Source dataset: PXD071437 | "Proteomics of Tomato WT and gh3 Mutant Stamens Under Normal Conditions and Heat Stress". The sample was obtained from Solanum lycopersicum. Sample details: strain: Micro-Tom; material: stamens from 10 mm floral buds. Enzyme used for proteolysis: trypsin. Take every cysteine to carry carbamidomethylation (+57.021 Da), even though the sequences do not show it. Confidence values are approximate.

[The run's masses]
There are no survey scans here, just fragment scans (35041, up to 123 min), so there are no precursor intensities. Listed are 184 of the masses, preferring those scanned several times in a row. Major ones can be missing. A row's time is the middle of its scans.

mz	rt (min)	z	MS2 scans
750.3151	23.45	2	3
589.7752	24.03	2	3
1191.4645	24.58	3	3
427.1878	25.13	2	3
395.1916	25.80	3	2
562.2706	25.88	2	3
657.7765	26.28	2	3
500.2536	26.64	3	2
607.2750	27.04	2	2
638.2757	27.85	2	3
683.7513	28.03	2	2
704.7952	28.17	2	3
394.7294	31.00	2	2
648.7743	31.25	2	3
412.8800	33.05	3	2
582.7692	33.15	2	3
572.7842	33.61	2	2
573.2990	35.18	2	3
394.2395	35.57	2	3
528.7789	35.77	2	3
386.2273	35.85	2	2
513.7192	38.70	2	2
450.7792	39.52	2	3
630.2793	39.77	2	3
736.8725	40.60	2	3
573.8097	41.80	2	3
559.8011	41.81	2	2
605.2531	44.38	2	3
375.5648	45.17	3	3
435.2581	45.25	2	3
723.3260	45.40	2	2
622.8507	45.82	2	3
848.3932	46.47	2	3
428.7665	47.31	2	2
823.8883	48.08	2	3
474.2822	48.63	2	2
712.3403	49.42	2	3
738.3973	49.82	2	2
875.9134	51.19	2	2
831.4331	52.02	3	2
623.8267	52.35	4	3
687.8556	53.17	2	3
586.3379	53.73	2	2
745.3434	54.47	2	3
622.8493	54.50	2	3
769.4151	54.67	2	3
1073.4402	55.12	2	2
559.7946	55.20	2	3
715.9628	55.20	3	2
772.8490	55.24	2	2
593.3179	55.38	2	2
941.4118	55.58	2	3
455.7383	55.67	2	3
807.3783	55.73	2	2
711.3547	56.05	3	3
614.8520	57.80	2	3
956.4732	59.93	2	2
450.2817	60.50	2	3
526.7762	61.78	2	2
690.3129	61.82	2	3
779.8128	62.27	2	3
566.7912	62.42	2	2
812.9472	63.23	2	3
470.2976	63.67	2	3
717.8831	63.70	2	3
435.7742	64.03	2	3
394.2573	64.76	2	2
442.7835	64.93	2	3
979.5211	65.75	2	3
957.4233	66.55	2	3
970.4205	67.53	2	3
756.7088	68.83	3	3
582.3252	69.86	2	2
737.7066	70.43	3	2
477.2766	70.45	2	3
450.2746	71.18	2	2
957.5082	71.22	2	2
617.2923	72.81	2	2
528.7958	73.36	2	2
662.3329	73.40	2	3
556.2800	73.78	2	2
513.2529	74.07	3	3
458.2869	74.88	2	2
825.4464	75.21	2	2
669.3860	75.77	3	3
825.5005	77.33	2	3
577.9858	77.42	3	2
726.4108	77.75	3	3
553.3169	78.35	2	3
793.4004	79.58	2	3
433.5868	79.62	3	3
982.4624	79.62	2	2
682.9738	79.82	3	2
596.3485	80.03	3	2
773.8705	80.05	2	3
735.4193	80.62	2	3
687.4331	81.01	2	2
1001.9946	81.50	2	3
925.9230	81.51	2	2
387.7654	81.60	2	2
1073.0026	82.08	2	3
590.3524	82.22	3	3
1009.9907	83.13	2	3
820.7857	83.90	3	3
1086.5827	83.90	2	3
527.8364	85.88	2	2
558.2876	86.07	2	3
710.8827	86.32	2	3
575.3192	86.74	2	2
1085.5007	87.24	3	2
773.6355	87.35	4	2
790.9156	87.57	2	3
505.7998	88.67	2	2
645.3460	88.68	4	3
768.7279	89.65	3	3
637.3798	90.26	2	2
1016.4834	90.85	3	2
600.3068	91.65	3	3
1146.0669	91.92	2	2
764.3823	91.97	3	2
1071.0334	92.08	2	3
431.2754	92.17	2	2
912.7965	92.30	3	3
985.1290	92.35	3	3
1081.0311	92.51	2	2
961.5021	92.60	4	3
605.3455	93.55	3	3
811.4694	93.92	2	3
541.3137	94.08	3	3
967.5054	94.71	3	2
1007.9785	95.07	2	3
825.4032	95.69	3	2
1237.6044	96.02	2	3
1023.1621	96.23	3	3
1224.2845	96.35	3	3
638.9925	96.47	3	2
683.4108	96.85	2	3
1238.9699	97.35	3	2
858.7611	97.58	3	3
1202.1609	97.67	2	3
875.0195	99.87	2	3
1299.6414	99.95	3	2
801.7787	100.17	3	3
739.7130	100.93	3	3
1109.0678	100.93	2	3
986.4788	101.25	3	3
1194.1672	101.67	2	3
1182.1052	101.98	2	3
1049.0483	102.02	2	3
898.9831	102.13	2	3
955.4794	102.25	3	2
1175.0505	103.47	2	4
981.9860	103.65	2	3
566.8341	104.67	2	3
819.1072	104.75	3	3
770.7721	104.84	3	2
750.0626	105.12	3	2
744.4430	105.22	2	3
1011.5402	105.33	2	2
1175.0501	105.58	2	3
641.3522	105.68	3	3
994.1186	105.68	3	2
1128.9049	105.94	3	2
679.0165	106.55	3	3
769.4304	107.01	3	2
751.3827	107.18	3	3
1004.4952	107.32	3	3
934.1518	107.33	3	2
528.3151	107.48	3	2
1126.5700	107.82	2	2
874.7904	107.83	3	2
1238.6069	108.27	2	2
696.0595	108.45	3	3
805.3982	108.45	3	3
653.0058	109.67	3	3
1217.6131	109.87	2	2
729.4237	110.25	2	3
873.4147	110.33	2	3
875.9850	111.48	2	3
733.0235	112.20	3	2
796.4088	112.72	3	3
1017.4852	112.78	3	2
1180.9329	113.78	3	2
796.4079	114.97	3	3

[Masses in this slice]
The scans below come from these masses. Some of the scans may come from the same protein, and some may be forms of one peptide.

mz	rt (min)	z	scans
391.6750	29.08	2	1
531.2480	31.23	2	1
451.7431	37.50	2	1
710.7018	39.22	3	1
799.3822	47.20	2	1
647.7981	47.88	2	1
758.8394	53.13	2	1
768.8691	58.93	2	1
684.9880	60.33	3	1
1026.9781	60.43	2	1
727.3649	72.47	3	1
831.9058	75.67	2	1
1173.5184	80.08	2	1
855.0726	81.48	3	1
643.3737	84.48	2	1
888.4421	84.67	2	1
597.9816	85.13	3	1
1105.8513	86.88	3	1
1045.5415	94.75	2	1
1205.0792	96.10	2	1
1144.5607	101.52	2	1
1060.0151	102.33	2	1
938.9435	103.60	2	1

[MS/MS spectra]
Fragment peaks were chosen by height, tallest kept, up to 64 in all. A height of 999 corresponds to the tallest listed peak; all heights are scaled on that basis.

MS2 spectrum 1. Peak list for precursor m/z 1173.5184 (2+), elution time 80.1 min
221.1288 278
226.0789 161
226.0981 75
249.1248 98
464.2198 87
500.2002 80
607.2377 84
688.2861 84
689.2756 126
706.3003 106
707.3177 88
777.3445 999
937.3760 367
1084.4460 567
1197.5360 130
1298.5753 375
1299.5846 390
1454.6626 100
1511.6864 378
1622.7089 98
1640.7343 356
Peptide: TFEDNVEGGVTIFCPTDDAMK - 0.99
Protein: FAS1 domain-containing protein (A0A3Q7J5M9)
Fragment ions: 777.3445 is y7; 1084.4460 is y9; 1299.5846 is y11 13C; 1511.6864 is y14; 1298.5753 is y11; 937.3760 is y8; 1640.7343 is y15; 221.1288 is a2; 1197.5360 is y10; 689.2756 is b6-17; 706.3003 is b6; 1454.6626 is y13; 1622.7089 is y15-18; 249.1248 is b2; 464.2198 is y4; 607.2377 is b5; 500.2002 is PTDDA internal

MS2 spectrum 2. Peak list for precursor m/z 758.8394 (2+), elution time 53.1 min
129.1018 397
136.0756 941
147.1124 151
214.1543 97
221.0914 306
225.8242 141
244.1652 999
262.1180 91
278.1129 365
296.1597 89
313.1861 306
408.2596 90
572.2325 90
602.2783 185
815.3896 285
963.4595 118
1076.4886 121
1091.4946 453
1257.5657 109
Peptide: YGGYNFNVENDPK - 0.99
Protein: Nudix hydrolase domain-containing protein (LOC101259608, A0A3Q7J241)
Fragment ions: 244.1652 is y2; 136.0756 is immonium Y; 129.1018 is y1-18; 278.1129 is b3; 221.0914 is b2; 815.3896 is y7; 602.2783 is y5; 147.1124 is y1; 1076.4886 is y9; 262.1180 is NF internal

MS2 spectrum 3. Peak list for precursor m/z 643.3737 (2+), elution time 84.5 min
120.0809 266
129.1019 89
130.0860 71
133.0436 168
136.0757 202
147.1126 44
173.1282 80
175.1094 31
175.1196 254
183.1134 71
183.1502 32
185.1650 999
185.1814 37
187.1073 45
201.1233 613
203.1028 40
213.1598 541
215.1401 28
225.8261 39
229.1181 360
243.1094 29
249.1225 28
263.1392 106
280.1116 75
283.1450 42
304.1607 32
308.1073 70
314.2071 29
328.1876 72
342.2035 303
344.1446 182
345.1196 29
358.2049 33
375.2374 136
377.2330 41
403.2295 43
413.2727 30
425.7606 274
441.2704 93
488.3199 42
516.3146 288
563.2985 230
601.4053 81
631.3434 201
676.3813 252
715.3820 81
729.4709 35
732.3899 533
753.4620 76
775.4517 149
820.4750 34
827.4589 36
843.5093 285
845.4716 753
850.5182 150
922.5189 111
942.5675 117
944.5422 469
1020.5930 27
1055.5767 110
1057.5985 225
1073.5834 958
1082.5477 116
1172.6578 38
Peptide: LVEVLTDLVER - 0.99
Protein: Tryptophan--tRNA ligase, cytoplasmic (A0A3Q7HQH3)
Fragment ions: 185.1650 is a2; 1073.5834 is y9; 845.4716 is y7; 213.1598 is b2; 732.3899 is y6; 944.5422 is y8; 342.2035 is b3; 516.3146 is y4; 175.1196 is y1; 631.3434 is y5; 1055.5767 is y9-18; 441.2704 is b4; 328.1876 is VEV internal; 403.2295 is y3; 1172.6578 is y10; 827.4589 is y7-18; 304.1607 is y2; 314.2071 is a3; 215.1401 is LT internal
Probable co-eluting peptide: DIDVNQLISLR, 2+, precursor 643.36. Ions: 229.1181 is b2; 344.1446 is b3; 375.2374 is y3; 488.3199 is y4; 601.4053 is y5; 843.5093 is y7; 942.5675 is y8; 1057.5985 is y9

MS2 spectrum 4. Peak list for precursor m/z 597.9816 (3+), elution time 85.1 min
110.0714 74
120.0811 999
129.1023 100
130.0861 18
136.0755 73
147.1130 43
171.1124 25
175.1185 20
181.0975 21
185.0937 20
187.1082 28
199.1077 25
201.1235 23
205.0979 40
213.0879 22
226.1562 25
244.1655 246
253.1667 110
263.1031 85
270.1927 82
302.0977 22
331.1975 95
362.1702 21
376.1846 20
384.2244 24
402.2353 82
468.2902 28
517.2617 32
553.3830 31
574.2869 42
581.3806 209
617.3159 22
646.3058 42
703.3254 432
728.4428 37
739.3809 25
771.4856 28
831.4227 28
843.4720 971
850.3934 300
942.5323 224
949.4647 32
Peptide: LRPTLFDVFGEDASPK - 0.99
Protein: Metacaspase (MCA1, K4CWY6)
Fragment ions: 120.0811 is immonium F; 843.4720 is b7; 703.3254 is y7; 850.3934 is y8; 244.1655 is y2; 942.5323 is b8; 581.3806 is b5; 253.1667 is b2-17; 129.1023 is y1-18; 331.1975 is y3; 263.1031 is FD internal; 402.2353 is y4; 270.1927 is b2; 147.1130 is y1; 574.2869 is PTLFD internal; 646.3058 is y6; 205.0979 is FG internal; 728.4428 is b6; 517.2617 is y5; 949.4647 is y9; 553.3830 is a5; 468.2902 is b4; 199.1077 is PT internal; 171.1124 is PT-28 internal; 226.1562 is y2-18; 384.2244 is y4-18; 302.0977 is GED internal; 362.1702 is FDV internal; 181.0975 is PT-18 internal; 376.1846 is LFD internal; 185.0937 is SP internal; 175.1185 is b3-18^2+; 130.0861 is y1-17

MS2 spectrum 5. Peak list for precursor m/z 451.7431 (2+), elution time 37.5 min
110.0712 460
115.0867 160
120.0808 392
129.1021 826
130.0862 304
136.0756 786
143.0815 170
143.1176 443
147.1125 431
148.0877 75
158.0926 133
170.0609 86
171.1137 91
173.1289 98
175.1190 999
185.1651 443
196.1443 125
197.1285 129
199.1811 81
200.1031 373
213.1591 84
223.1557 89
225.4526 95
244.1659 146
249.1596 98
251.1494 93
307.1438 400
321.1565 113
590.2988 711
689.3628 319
Peptide: AAGIPSVCK - 0.99
Protein: Non-specific lipid-transfer protein 1 (TSW12, P27056)
Fragment ions: 129.1021 is y1-18; 590.2988 is y5; 147.1125 is y1; 307.1438 is y2; 200.1031 is b3; 130.0862 is y1-17; 143.0815 is b2; 115.0867 is a2

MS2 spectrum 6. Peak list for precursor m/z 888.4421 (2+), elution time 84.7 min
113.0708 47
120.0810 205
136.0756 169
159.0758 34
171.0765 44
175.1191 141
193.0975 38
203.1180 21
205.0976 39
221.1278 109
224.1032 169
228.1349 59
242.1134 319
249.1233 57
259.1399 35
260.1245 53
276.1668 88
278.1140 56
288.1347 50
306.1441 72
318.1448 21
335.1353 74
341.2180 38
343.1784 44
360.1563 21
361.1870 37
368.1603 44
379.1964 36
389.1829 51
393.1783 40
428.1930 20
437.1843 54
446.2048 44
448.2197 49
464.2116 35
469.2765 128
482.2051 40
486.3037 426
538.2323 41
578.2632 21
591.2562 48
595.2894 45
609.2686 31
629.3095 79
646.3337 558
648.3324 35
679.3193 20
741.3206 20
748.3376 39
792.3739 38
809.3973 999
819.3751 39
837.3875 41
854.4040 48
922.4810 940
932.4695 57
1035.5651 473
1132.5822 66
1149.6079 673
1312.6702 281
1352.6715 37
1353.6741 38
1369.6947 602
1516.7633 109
Peptide: unidentified

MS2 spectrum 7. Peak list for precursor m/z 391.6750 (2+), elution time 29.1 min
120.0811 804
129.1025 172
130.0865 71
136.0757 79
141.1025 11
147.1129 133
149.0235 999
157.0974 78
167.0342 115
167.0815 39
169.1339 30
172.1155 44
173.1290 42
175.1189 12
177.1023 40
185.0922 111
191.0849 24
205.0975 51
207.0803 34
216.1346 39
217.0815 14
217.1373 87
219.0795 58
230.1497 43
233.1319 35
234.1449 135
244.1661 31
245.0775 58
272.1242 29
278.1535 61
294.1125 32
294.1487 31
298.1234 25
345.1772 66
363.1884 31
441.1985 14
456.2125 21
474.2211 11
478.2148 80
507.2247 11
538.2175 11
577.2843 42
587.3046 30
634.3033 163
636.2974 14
Peptide: unidentified

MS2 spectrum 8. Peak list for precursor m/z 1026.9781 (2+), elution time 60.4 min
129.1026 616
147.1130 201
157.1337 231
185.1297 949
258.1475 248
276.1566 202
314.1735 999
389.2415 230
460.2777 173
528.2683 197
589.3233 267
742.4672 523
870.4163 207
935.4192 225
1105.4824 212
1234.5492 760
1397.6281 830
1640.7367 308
Peptide: LAEVDKYEEEEEEALEK - 0.99
Protein: Chalcone-flavonone isomerase family protein (A0A3Q7HFP3)
Fragment ions: 314.1735 is b3; 185.1297 is b2; 1234.5492 is y10; 129.1026 is y1-18; 1640.7367 is y13; 589.3233 is y5; 258.1475 is y2-18; 157.1337 is a2; 389.2415 is y3; 1105.4824 is y9; 276.1566 is y2; 147.1130 is y1; 528.2683 is b5; 460.2777 is y4

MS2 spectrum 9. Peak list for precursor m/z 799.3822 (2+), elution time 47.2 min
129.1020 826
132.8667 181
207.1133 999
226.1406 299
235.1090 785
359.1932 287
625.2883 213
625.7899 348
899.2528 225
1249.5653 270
Peptide: AYIPSEQTAYNPDK as its M+1 isotope - 0.60
Protein: Cytochrome b5 heme-binding domain-containing protein (CB5-A, A0A3Q7FK75), if the peptide is right
Fragment ions: 207.1133 is a2; 129.1020 is y1-18; 235.1090 is b2; 625.7899 is y11^2+ 13C; 359.1932 is y3; 1249.5653 is y11; 625.2883 is y11^2+

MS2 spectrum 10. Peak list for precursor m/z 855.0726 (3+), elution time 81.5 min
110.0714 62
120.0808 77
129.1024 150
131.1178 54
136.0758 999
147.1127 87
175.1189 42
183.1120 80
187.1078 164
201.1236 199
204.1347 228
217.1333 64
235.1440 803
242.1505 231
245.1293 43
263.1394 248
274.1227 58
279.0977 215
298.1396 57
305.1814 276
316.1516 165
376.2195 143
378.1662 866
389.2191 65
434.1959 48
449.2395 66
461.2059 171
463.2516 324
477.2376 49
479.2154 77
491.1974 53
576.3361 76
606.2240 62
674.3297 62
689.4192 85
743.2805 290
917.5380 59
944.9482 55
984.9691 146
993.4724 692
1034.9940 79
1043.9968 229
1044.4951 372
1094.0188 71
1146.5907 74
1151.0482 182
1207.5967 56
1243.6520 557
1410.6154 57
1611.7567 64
Peptide: VYDVTPFMDDHPGGDEVLLSATGK - 0.99
Protein: Cytochrome b5 heme-binding domain-containing protein (CB5-A, A0A3Q7FK75)
Fragment ions: 136.0758 is immonium Y; 378.1662 is b3; 235.1440 is a2; 993.4724 is y19^2+; 1243.6520 is y13; 1044.4951 is y20^2+ 13C; 463.2516 is y5; 743.2805 is PFMDDH internal; 305.1814 is y3; 263.1394 is b2; 1043.9968 is y20^2+; 204.1347 is y2; 279.0977 is YD internal; 201.1236 is VT internal; 1151.0482 is y22^2+; 316.1516 is DVT internal; 187.1078 is y2-17; 129.1024 is y1-18; 984.9691 is y19-17^2+; 376.2195 is y4; 147.1127 is y1; 689.4192 is y7; 183.1120 is VT-18 internal; 1034.9940 is y20-18^2+; 479.2154 is YDVT internal; 120.0808 is immonium F; 576.3361 is y6; 1146.5907 is y12; 449.2395 is a4; 110.0714 is immonium H; 606.2240 is PFMDD internal; 917.5380 is y9; 298.1396 is DVT-18 internal; 944.9482 is y18^2+; 491.1974 is PFMD internal; 477.2376 is b4; 245.1293 is b2-18

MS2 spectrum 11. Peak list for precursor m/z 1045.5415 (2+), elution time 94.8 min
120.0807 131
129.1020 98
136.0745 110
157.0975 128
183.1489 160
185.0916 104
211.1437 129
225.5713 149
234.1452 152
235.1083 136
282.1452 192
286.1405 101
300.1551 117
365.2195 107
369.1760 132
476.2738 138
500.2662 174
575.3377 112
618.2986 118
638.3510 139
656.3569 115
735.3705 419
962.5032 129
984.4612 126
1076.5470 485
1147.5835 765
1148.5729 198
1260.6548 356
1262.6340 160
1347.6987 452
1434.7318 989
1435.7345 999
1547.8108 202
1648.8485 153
Peptide: GVSPTTISSLANNICVELSK - 0.99
Protein: Chalcone-flavonone isomerase family protein (A0A3Q7HFP3)
Fragment ions: 1435.7345 is y13 13C; 1434.7318 is y13; 1147.5835 is y10; 1076.5470 is y9; 1347.6987 is y12; 735.3705 is y6; 1260.6548 is y11; 1547.8108 is y14; 282.1452 is PTT-18 internal; 1648.8485 is y15; 234.1452 is y2; 638.3510 is b7-18; 476.2738 is y4; 962.5032 is y8; 157.0975 is b2; 300.1551 is PTT internal; 656.3569 is b7; 575.3377 is y5; 185.0916 is SP internal; 286.1405 is SPT internal; 129.1020 is a2

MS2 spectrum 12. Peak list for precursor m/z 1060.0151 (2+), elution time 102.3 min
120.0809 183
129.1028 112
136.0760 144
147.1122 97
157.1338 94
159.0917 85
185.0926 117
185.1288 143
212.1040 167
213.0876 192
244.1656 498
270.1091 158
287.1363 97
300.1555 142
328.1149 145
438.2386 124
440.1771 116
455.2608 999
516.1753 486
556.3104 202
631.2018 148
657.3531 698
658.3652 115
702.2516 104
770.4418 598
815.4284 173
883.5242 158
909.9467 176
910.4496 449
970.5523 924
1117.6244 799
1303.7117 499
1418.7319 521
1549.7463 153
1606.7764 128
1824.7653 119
Peptide: no confident match

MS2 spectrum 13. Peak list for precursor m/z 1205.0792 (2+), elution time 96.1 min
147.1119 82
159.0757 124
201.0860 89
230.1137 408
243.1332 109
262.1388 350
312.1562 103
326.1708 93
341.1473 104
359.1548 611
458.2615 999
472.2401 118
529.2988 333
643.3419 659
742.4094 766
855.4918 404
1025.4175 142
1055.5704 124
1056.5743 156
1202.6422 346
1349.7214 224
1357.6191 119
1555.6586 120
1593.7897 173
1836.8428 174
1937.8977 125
Peptide: TGAELTENDEFFEAIVNAPVDK - 0.99
Protein: Chalcone-flavonone isomerase family protein (A0A3Q7HFP3)
Fragment ions: 458.2615 is y4; 742.4094 is y7; 643.3419 is y6; 359.1548 is b4; 230.1137 is b3; 855.4918 is y8; 262.1388 is y2; 1202.6422 is y11; 529.2988 is y5; 1349.7214 is y12; 1836.8428 is y16; 1593.7897 is y14; 1056.5743 is y10 13C; 1937.8977 is y17; 1055.5704 is y10; 159.0757 is b2; 472.2401 is b5; 243.1332 is EL internal; 341.1473 is b4-18; 312.1562 is PVD internal; 201.0860 is AE internal; 147.1119 is y1

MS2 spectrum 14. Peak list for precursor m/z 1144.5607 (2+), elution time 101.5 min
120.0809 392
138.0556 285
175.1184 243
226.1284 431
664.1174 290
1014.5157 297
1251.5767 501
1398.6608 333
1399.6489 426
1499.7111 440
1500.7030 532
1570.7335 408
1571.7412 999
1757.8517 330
Peptide: LFPSSSVATFSEDILFEQDR - 0.90
Protein: AB hydrolase-1 domain-containing protein (A0A3Q7HZ62)
Fragment ions: 1500.7030 is y12 13C; 1251.5767 is y10; 1499.7111 is y12; 1570.7335 is y13; 120.0809 is immonium F; 1398.6608 is y11; 175.1184 is y1

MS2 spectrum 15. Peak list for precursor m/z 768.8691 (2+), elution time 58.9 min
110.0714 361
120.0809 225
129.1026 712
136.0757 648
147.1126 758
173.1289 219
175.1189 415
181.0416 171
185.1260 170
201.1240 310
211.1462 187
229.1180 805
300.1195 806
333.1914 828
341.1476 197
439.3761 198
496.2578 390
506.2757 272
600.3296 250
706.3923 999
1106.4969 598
Peptide: IDADSNSQPLYWK - 0.90
Protein: Cupin 2 conserved barrel domain-containing protein (LOC101248901, A0A3Q7HUF3)
Fragment ions: 706.3923 is y5; 333.1914 is y2; 229.1180 is b2; 147.1126 is y1; 129.1026 is y1-18; 136.0757 is immonium Y; 496.2578 is y3; 201.1240 is a2

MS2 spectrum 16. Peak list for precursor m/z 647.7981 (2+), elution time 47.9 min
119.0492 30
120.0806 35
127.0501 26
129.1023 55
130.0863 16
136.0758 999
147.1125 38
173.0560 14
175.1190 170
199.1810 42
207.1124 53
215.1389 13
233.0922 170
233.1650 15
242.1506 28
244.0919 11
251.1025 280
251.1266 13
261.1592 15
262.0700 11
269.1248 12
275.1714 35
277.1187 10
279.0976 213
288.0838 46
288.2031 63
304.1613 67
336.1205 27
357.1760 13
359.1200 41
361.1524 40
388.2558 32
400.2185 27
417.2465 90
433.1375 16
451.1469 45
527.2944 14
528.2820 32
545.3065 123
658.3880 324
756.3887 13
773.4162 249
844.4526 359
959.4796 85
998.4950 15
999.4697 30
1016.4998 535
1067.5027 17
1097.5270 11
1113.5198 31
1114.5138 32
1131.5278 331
Peptide: YDGDADLQLER - 0.99
Protein: Tubulin beta chain (LOC101253952, A0A3Q7JGP1)
Fragment ions: 136.0758 is immonium Y; 1016.4998 is y9; 844.4526 is y7; 1131.5278 is y10; 658.3880 is y5; 251.1025 is a2; 773.4162 is y6; 279.0976 is b2; 175.1190 is y1; 545.3065 is y4; 417.2465 is y3; 959.4796 is y8; 304.1613 is y2; 288.0838 is DGD internal; 451.1469 is b4; 359.1200 is DGDA internal; 528.2820 is y4-17; 1114.5138 is y10-18 13C; 1113.5198 is y10-18; 999.4697 is y9-17; 242.1506 is LQ internal; 400.2185 is y3-17; 336.1205 is b3; 433.1375 is b4-18; 998.4950 is y9-18; 527.2944 is y4-18; 173.0560 is DG internal; 756.3887 is y6-17; 357.1760 is DLQ internal; 244.0919 is GDA internal

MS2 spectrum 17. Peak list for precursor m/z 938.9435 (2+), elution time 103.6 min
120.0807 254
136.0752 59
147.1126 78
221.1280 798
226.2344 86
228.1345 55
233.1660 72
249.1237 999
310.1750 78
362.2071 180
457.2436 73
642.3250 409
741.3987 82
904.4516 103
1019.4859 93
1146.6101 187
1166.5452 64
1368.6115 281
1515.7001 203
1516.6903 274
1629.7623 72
Peptide: TFIFSDFDYVGGAFYK - 0.99
Protein: Tryptophan--tRNA ligase, cytoplasmic (A0A3Q7HQH3)
Fragment ions: 249.1237 is b2; 221.1280 is a2; 642.3250 is y6; 1368.6115 is y12; 1516.6903 is y13 13C; 120.0807 is immonium F; 1515.7001 is y13; 362.2071 is b3; 904.4516 is y8; 1019.4859 is y9; 741.3987 is y7; 147.1126 is y1; 310.1750 is y2; 457.2436 is y3; 1166.5452 is y10; 136.0752 is immonium Y

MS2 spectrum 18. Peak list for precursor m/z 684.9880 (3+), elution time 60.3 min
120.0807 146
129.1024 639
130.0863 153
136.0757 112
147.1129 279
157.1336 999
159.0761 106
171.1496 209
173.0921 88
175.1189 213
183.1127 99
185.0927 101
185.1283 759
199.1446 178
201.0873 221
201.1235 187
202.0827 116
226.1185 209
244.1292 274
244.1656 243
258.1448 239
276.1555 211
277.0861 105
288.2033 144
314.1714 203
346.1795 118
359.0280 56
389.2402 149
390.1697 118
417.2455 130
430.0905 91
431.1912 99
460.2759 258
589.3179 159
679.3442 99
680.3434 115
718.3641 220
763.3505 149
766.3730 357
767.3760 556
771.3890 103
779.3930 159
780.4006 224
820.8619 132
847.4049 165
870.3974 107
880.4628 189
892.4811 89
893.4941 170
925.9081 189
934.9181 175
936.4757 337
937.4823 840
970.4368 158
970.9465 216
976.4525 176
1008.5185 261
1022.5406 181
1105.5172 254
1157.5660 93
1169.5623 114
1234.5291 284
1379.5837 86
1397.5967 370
The same neutral mass as scan 8, in a different charge state and at about the same time. Recurring here: that scan's b2, b3, y1, y2, y3, y4, y5 and y10.
Peptide: LAEVDKYEEEEEEALEK - 0.99
Protein: Chalcone-flavonone isomerase family protein (A0A3Q7HFP3)
Fragment ions: 157.1336 is a2; 185.1283 is b2; 129.1024 is y1-18; 1397.5967 is y11; 1234.5291 is y10; 147.1129 is y1; 244.1292 is DK internal; 460.2759 is y4; 258.1448 is y2-18; 201.0873 is AE internal; 718.3641 is y6; 970.9465 is y16^2+ 13C; 276.1555 is y2; 314.1714 is b3; 925.9081 is y15-18^2+; 976.4525 is y8; 934.9181 is y15^2+; 847.4049 is y7; 589.3179 is y5; 970.4368 is y16^2+; 130.0863 is y1-17; 763.3505 is y12^2+; 389.2402 is y3; 820.8619 is y13^2+; 136.0757 is immonium Y; 870.3974 is y14^2+; 173.0921 is AE-28 internal; 1379.5837 is y11-18
Probable co-eluting peptide: ASSNAGLSFDEIR, 2+, precursor 683.83. Ions: 159.0761 is b2; 175.1189 is y1; 288.2033 is y2; 417.2455 is y3; 431.1912 is b5; 679.3442 is y5; 766.3730 is y6; 936.4757 is y8

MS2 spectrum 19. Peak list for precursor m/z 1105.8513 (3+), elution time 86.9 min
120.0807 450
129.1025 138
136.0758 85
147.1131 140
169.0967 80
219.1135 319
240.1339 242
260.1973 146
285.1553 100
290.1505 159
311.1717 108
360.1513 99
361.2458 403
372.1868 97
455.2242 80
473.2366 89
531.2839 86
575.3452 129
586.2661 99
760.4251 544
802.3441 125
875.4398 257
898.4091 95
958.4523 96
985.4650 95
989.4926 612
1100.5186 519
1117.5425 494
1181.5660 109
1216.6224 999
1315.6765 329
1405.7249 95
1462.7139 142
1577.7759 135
Peptide: TSNGLMNTLATDGANNYDFVVQNDGQDVTLK - 0.90
Protein: FAS1 domain-containing protein (A0A3Q7J5M9)
Fragment ions: 1216.6224 is y11; 989.4926 is y9; 760.4251 is y7; 1100.5186 is y10-17; 1117.5425 is y10; 120.0807 is immonium F; 361.2458 is y3; 1315.6765 is y12; 875.4398 is y8; 260.1973 is y2; 147.1131 is y1; 129.1025 is y1-18; 1577.7759 is y14; 575.3452 is y5; 802.3441 is b8-17; 285.1553 is NGL internal; 360.1513 is b4; 586.2661 is b6-18; 372.1868 is SNGL internal; 985.4650 is b10-18; 473.2366 is b5; 136.0758 is immonium Y; 455.2242 is b5-18

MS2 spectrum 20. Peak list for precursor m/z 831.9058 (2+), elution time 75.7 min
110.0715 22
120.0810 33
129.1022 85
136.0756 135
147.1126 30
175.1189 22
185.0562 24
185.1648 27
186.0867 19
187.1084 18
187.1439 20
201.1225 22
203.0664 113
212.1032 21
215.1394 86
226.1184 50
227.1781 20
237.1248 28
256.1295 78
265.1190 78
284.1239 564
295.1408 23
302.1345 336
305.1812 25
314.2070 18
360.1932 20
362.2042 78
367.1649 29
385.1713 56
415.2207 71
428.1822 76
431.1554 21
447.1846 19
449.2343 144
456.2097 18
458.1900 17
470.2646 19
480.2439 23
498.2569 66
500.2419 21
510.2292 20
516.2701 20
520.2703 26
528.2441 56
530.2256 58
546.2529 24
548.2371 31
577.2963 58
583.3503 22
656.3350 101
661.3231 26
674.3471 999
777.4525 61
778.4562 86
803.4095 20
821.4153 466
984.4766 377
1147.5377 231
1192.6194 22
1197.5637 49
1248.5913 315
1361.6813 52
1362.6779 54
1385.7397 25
Peptide: DSVITYYFPGASGSAK - 0.99
Protein: Chalcone-flavonone isomerase family protein (A0A3Q7HFP3)
Fragment ions: 674.3471 is y8; 284.1239 is b3-18; 821.4153 is y9; 984.4766 is y10; 302.1345 is b3; 1248.5913 is y12; 1147.5377 is y11; 449.2343 is y5; 136.0756 is immonium Y; 203.0664 is b2; 656.3350 is y8-18; 215.1394 is IT internal; 129.1022 is y1-18; 362.2042 is y4; 265.1190 is TY internal; 428.1822 is TYY internal; 415.2207 is b4; 498.2569 is b5-18; 577.2963 is y7; 1362.6779 is y13 13C; 1361.6813 is y13; 226.1184 is PGA internal; 120.0810 is immonium F; 147.1126 is y1; 237.1248 is TY-28 internal; 661.3231 is b6-18; 520.2703 is y6; 305.1812 is y3; 185.0562 is b2-18; 201.1225 is y2-17; 187.1439 is IT-28 internal; 516.2701 is b5; 803.4095 is y9-18; 187.1084 is SV internal; 314.2070 is VIT internal

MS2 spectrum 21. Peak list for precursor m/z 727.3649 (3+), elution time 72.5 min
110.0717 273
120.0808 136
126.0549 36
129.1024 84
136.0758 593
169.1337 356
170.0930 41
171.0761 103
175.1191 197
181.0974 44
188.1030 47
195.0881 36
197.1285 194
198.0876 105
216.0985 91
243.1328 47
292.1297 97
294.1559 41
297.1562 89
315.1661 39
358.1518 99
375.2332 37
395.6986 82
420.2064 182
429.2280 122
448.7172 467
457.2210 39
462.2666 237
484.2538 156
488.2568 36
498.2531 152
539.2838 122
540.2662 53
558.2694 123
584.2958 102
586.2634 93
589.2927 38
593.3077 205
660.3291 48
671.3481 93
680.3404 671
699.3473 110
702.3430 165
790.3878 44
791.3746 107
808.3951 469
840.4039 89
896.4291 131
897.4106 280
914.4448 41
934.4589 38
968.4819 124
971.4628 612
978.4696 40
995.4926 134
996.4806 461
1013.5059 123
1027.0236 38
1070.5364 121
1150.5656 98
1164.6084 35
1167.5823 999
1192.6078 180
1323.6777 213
Peptide: QSVLEYHGVPVYQSMSSLR - 0.99
Protein: FAS1 domain-containing protein (A0A3Q7J5M9)
Fragment ions: 1167.5823 is y10; 680.3404 is y6; 971.4628 is y8; 136.0758 is immonium Y; 808.3951 is y7; 448.7172 is b8-18^2+; 996.4806 is b9-17; 169.1337 is VP-28 internal; 897.4106 is b8-17; 110.0717 is immonium H; 462.2666 is y4; 1323.6777 is y12; 593.3077 is y5; 175.1191 is y1; 197.1285 is VP internal; 420.2064 is b7-18^2+; 1192.6078 is b11-17; 702.3430 is b6-18; 498.2531 is b9-18^2+; 995.4926 is b9-18; 896.4291 is b8-18; 1013.5059 is b9; 539.2838 is b5-18; 1070.5364 is y9; 791.3746 is y7-17; 198.0876 is b2-18; 584.2958 is y10^2+; 358.1518 is YHG internal; 1150.5656 is y10-17; 292.1297 is YQ internal; 216.0985 is b2; 297.1562 is y5^2+; 395.6986 is y7-18^2+; 540.2662 is b5-17; 243.1328 is LE internal; 188.1030 is a2; 790.3878 is y7-18; 914.4448 is b8; 294.1559 is HGV internal; 457.2210 is YHGV internal; 315.1661 is b3; 375.2332 is y3; 195.0881 is HG internal

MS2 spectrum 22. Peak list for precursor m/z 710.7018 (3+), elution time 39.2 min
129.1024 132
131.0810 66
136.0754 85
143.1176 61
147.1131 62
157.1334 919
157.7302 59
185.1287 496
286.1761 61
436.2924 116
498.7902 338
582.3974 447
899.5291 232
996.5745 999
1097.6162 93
Peptide: AITGTTGSGTDATPSETPPIKK - 0.90
Protein: MBD5 (MBD5, K4DA31)
Fragment ions: 996.5745 is y9; 157.1334 is a2; 185.1287 is b2; 582.3974 is y5; 498.7902 is y9^2+; 899.5291 is y8; 129.1024 is y1-18; 436.2924 is PPIK internal; 1097.6162 is y10; 147.1131 is y1; 286.1761 is b3

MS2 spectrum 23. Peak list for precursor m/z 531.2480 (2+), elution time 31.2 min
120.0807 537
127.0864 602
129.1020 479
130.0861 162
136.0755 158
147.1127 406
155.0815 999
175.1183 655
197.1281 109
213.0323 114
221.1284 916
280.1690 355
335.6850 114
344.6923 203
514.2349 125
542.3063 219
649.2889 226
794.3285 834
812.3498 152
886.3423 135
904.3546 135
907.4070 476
Peptide: GPLGGCCGGVK - 0.90
Protein: Non-specific lipid-transfer protein 1 (TSW12, P27056) (or a close relative)
Fragment ions: 155.0815 is b2; 794.3285 is y8; 127.0864 is a2; 129.1020 is y1-18; 907.4070 is y9; 147.1127 is y1; 130.0861 is y1-17

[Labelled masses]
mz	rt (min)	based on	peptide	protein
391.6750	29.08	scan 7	unassigned	-
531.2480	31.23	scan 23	GPLGGCCGGVK	TSW12 (or a close relative)
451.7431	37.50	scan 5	AAGIPSVCK	TSW12
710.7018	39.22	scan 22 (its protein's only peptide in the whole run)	AITGTTGSGTDATPSETPPIKK	MBD5 (rests on one peptide)
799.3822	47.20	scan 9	AYIPSEQTAYNPDK as its M+1 isotope (uncertain)	CB5-A, if the peptide is right
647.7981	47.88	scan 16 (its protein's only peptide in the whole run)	YDGDADLQLER	Tubulin beta chain (A0A3Q7JGP1) (rests on one peptide)
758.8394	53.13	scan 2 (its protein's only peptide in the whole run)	YGGYNFNVENDPK	Nudix hydrolase domain-containing protein (A0A3Q7J241) (rests on one peptide)
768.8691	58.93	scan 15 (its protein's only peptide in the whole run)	IDADSNSQPLYWK	Cupin 2 conserved barrel domain-containing protein (A0A3Q7HUF3) (rests on one peptide)
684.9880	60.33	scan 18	LAEVDKYEEEEEEALEK	Chalcone-flavonone isomerase family protein (A0A3Q7HFP3)
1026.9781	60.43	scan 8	LAEVDKYEEEEEEALEK	Chalcone-flavonone isomerase family protein (A0A3Q7HFP3)
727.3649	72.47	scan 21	QSVLEYHGVPVYQSMSSLR	FAS1 domain-containing protein (A0A3Q7J5M9)
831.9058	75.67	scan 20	DSVITYYFPGASGSAK	Chalcone-flavonone isomerase family protein (A0A3Q7HFP3)
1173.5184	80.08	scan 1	TFEDNVEGGVTIFCPTDDAMK	FAS1 domain-containing protein (A0A3Q7J5M9)
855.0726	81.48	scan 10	VYDVTPFMDDHPGGDEVLLSATGK	CB5-A
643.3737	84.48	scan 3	LVEVLTDLVER	Tryptophan--tRNA ligase, cytoplasmic (A0A3Q7HQH3)
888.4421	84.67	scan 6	unassigned	-
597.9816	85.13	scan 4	LRPTLFDVFGEDASPK	MCA1
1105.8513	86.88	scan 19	TSNGLMNTLATDGANNYDFVVQNDGQDVTLK	FAS1 domain-containing protein (A0A3Q7J5M9)
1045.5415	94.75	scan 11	GVSPTTISSLANNICVELSK	Chalcone-flavonone isomerase family protein (A0A3Q7HFP3)
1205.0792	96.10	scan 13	TGAELTENDEFFEAIVNAPVDK	Chalcone-flavonone isomerase family protein (A0A3Q7HFP3)
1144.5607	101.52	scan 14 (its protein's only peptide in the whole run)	LFPSSSVATFSEDILFEQDR	AB hydrolase-1 domain-containing protein (A0A3Q7HZ62) (rests on one peptide)
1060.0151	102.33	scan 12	unassigned	-
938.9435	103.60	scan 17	TFIFSDFDYVGGAFYK	Tryptophan--tRNA ligase, cytoplasmic (A0A3Q7HQH3)

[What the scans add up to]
- Scans 1, 19 and 21: 3 peptides of FAS1 domain-containing protein (A0A3Q7J5M9). These scans cover residues 69-89 and 104-153 of its 226 residues.
- Scans 3 and 17: 2 peptides of Tryptophan--tRNA ligase, cytoplasmic (A0A3Q7HQH3). These scans cover residues 167-182 and 366-376 of its 409 residues.
- Scans 5 and 23: 2 peptides of Non-specific lipid-transfer protein 1 (TSW12, P27056). These scans cover residues 45-55 and 89-97 of its 114 residues. 1 of the peptides could also come from a close relative.
- Scans 8, 11, 13, 18 and 20: 4 peptides of Chalcone-flavonone isomerase family protein (A0A3Q7HFP3). These scans cover residues 64-85, 112-128, 141-156 and 190-209 of its 209 residues.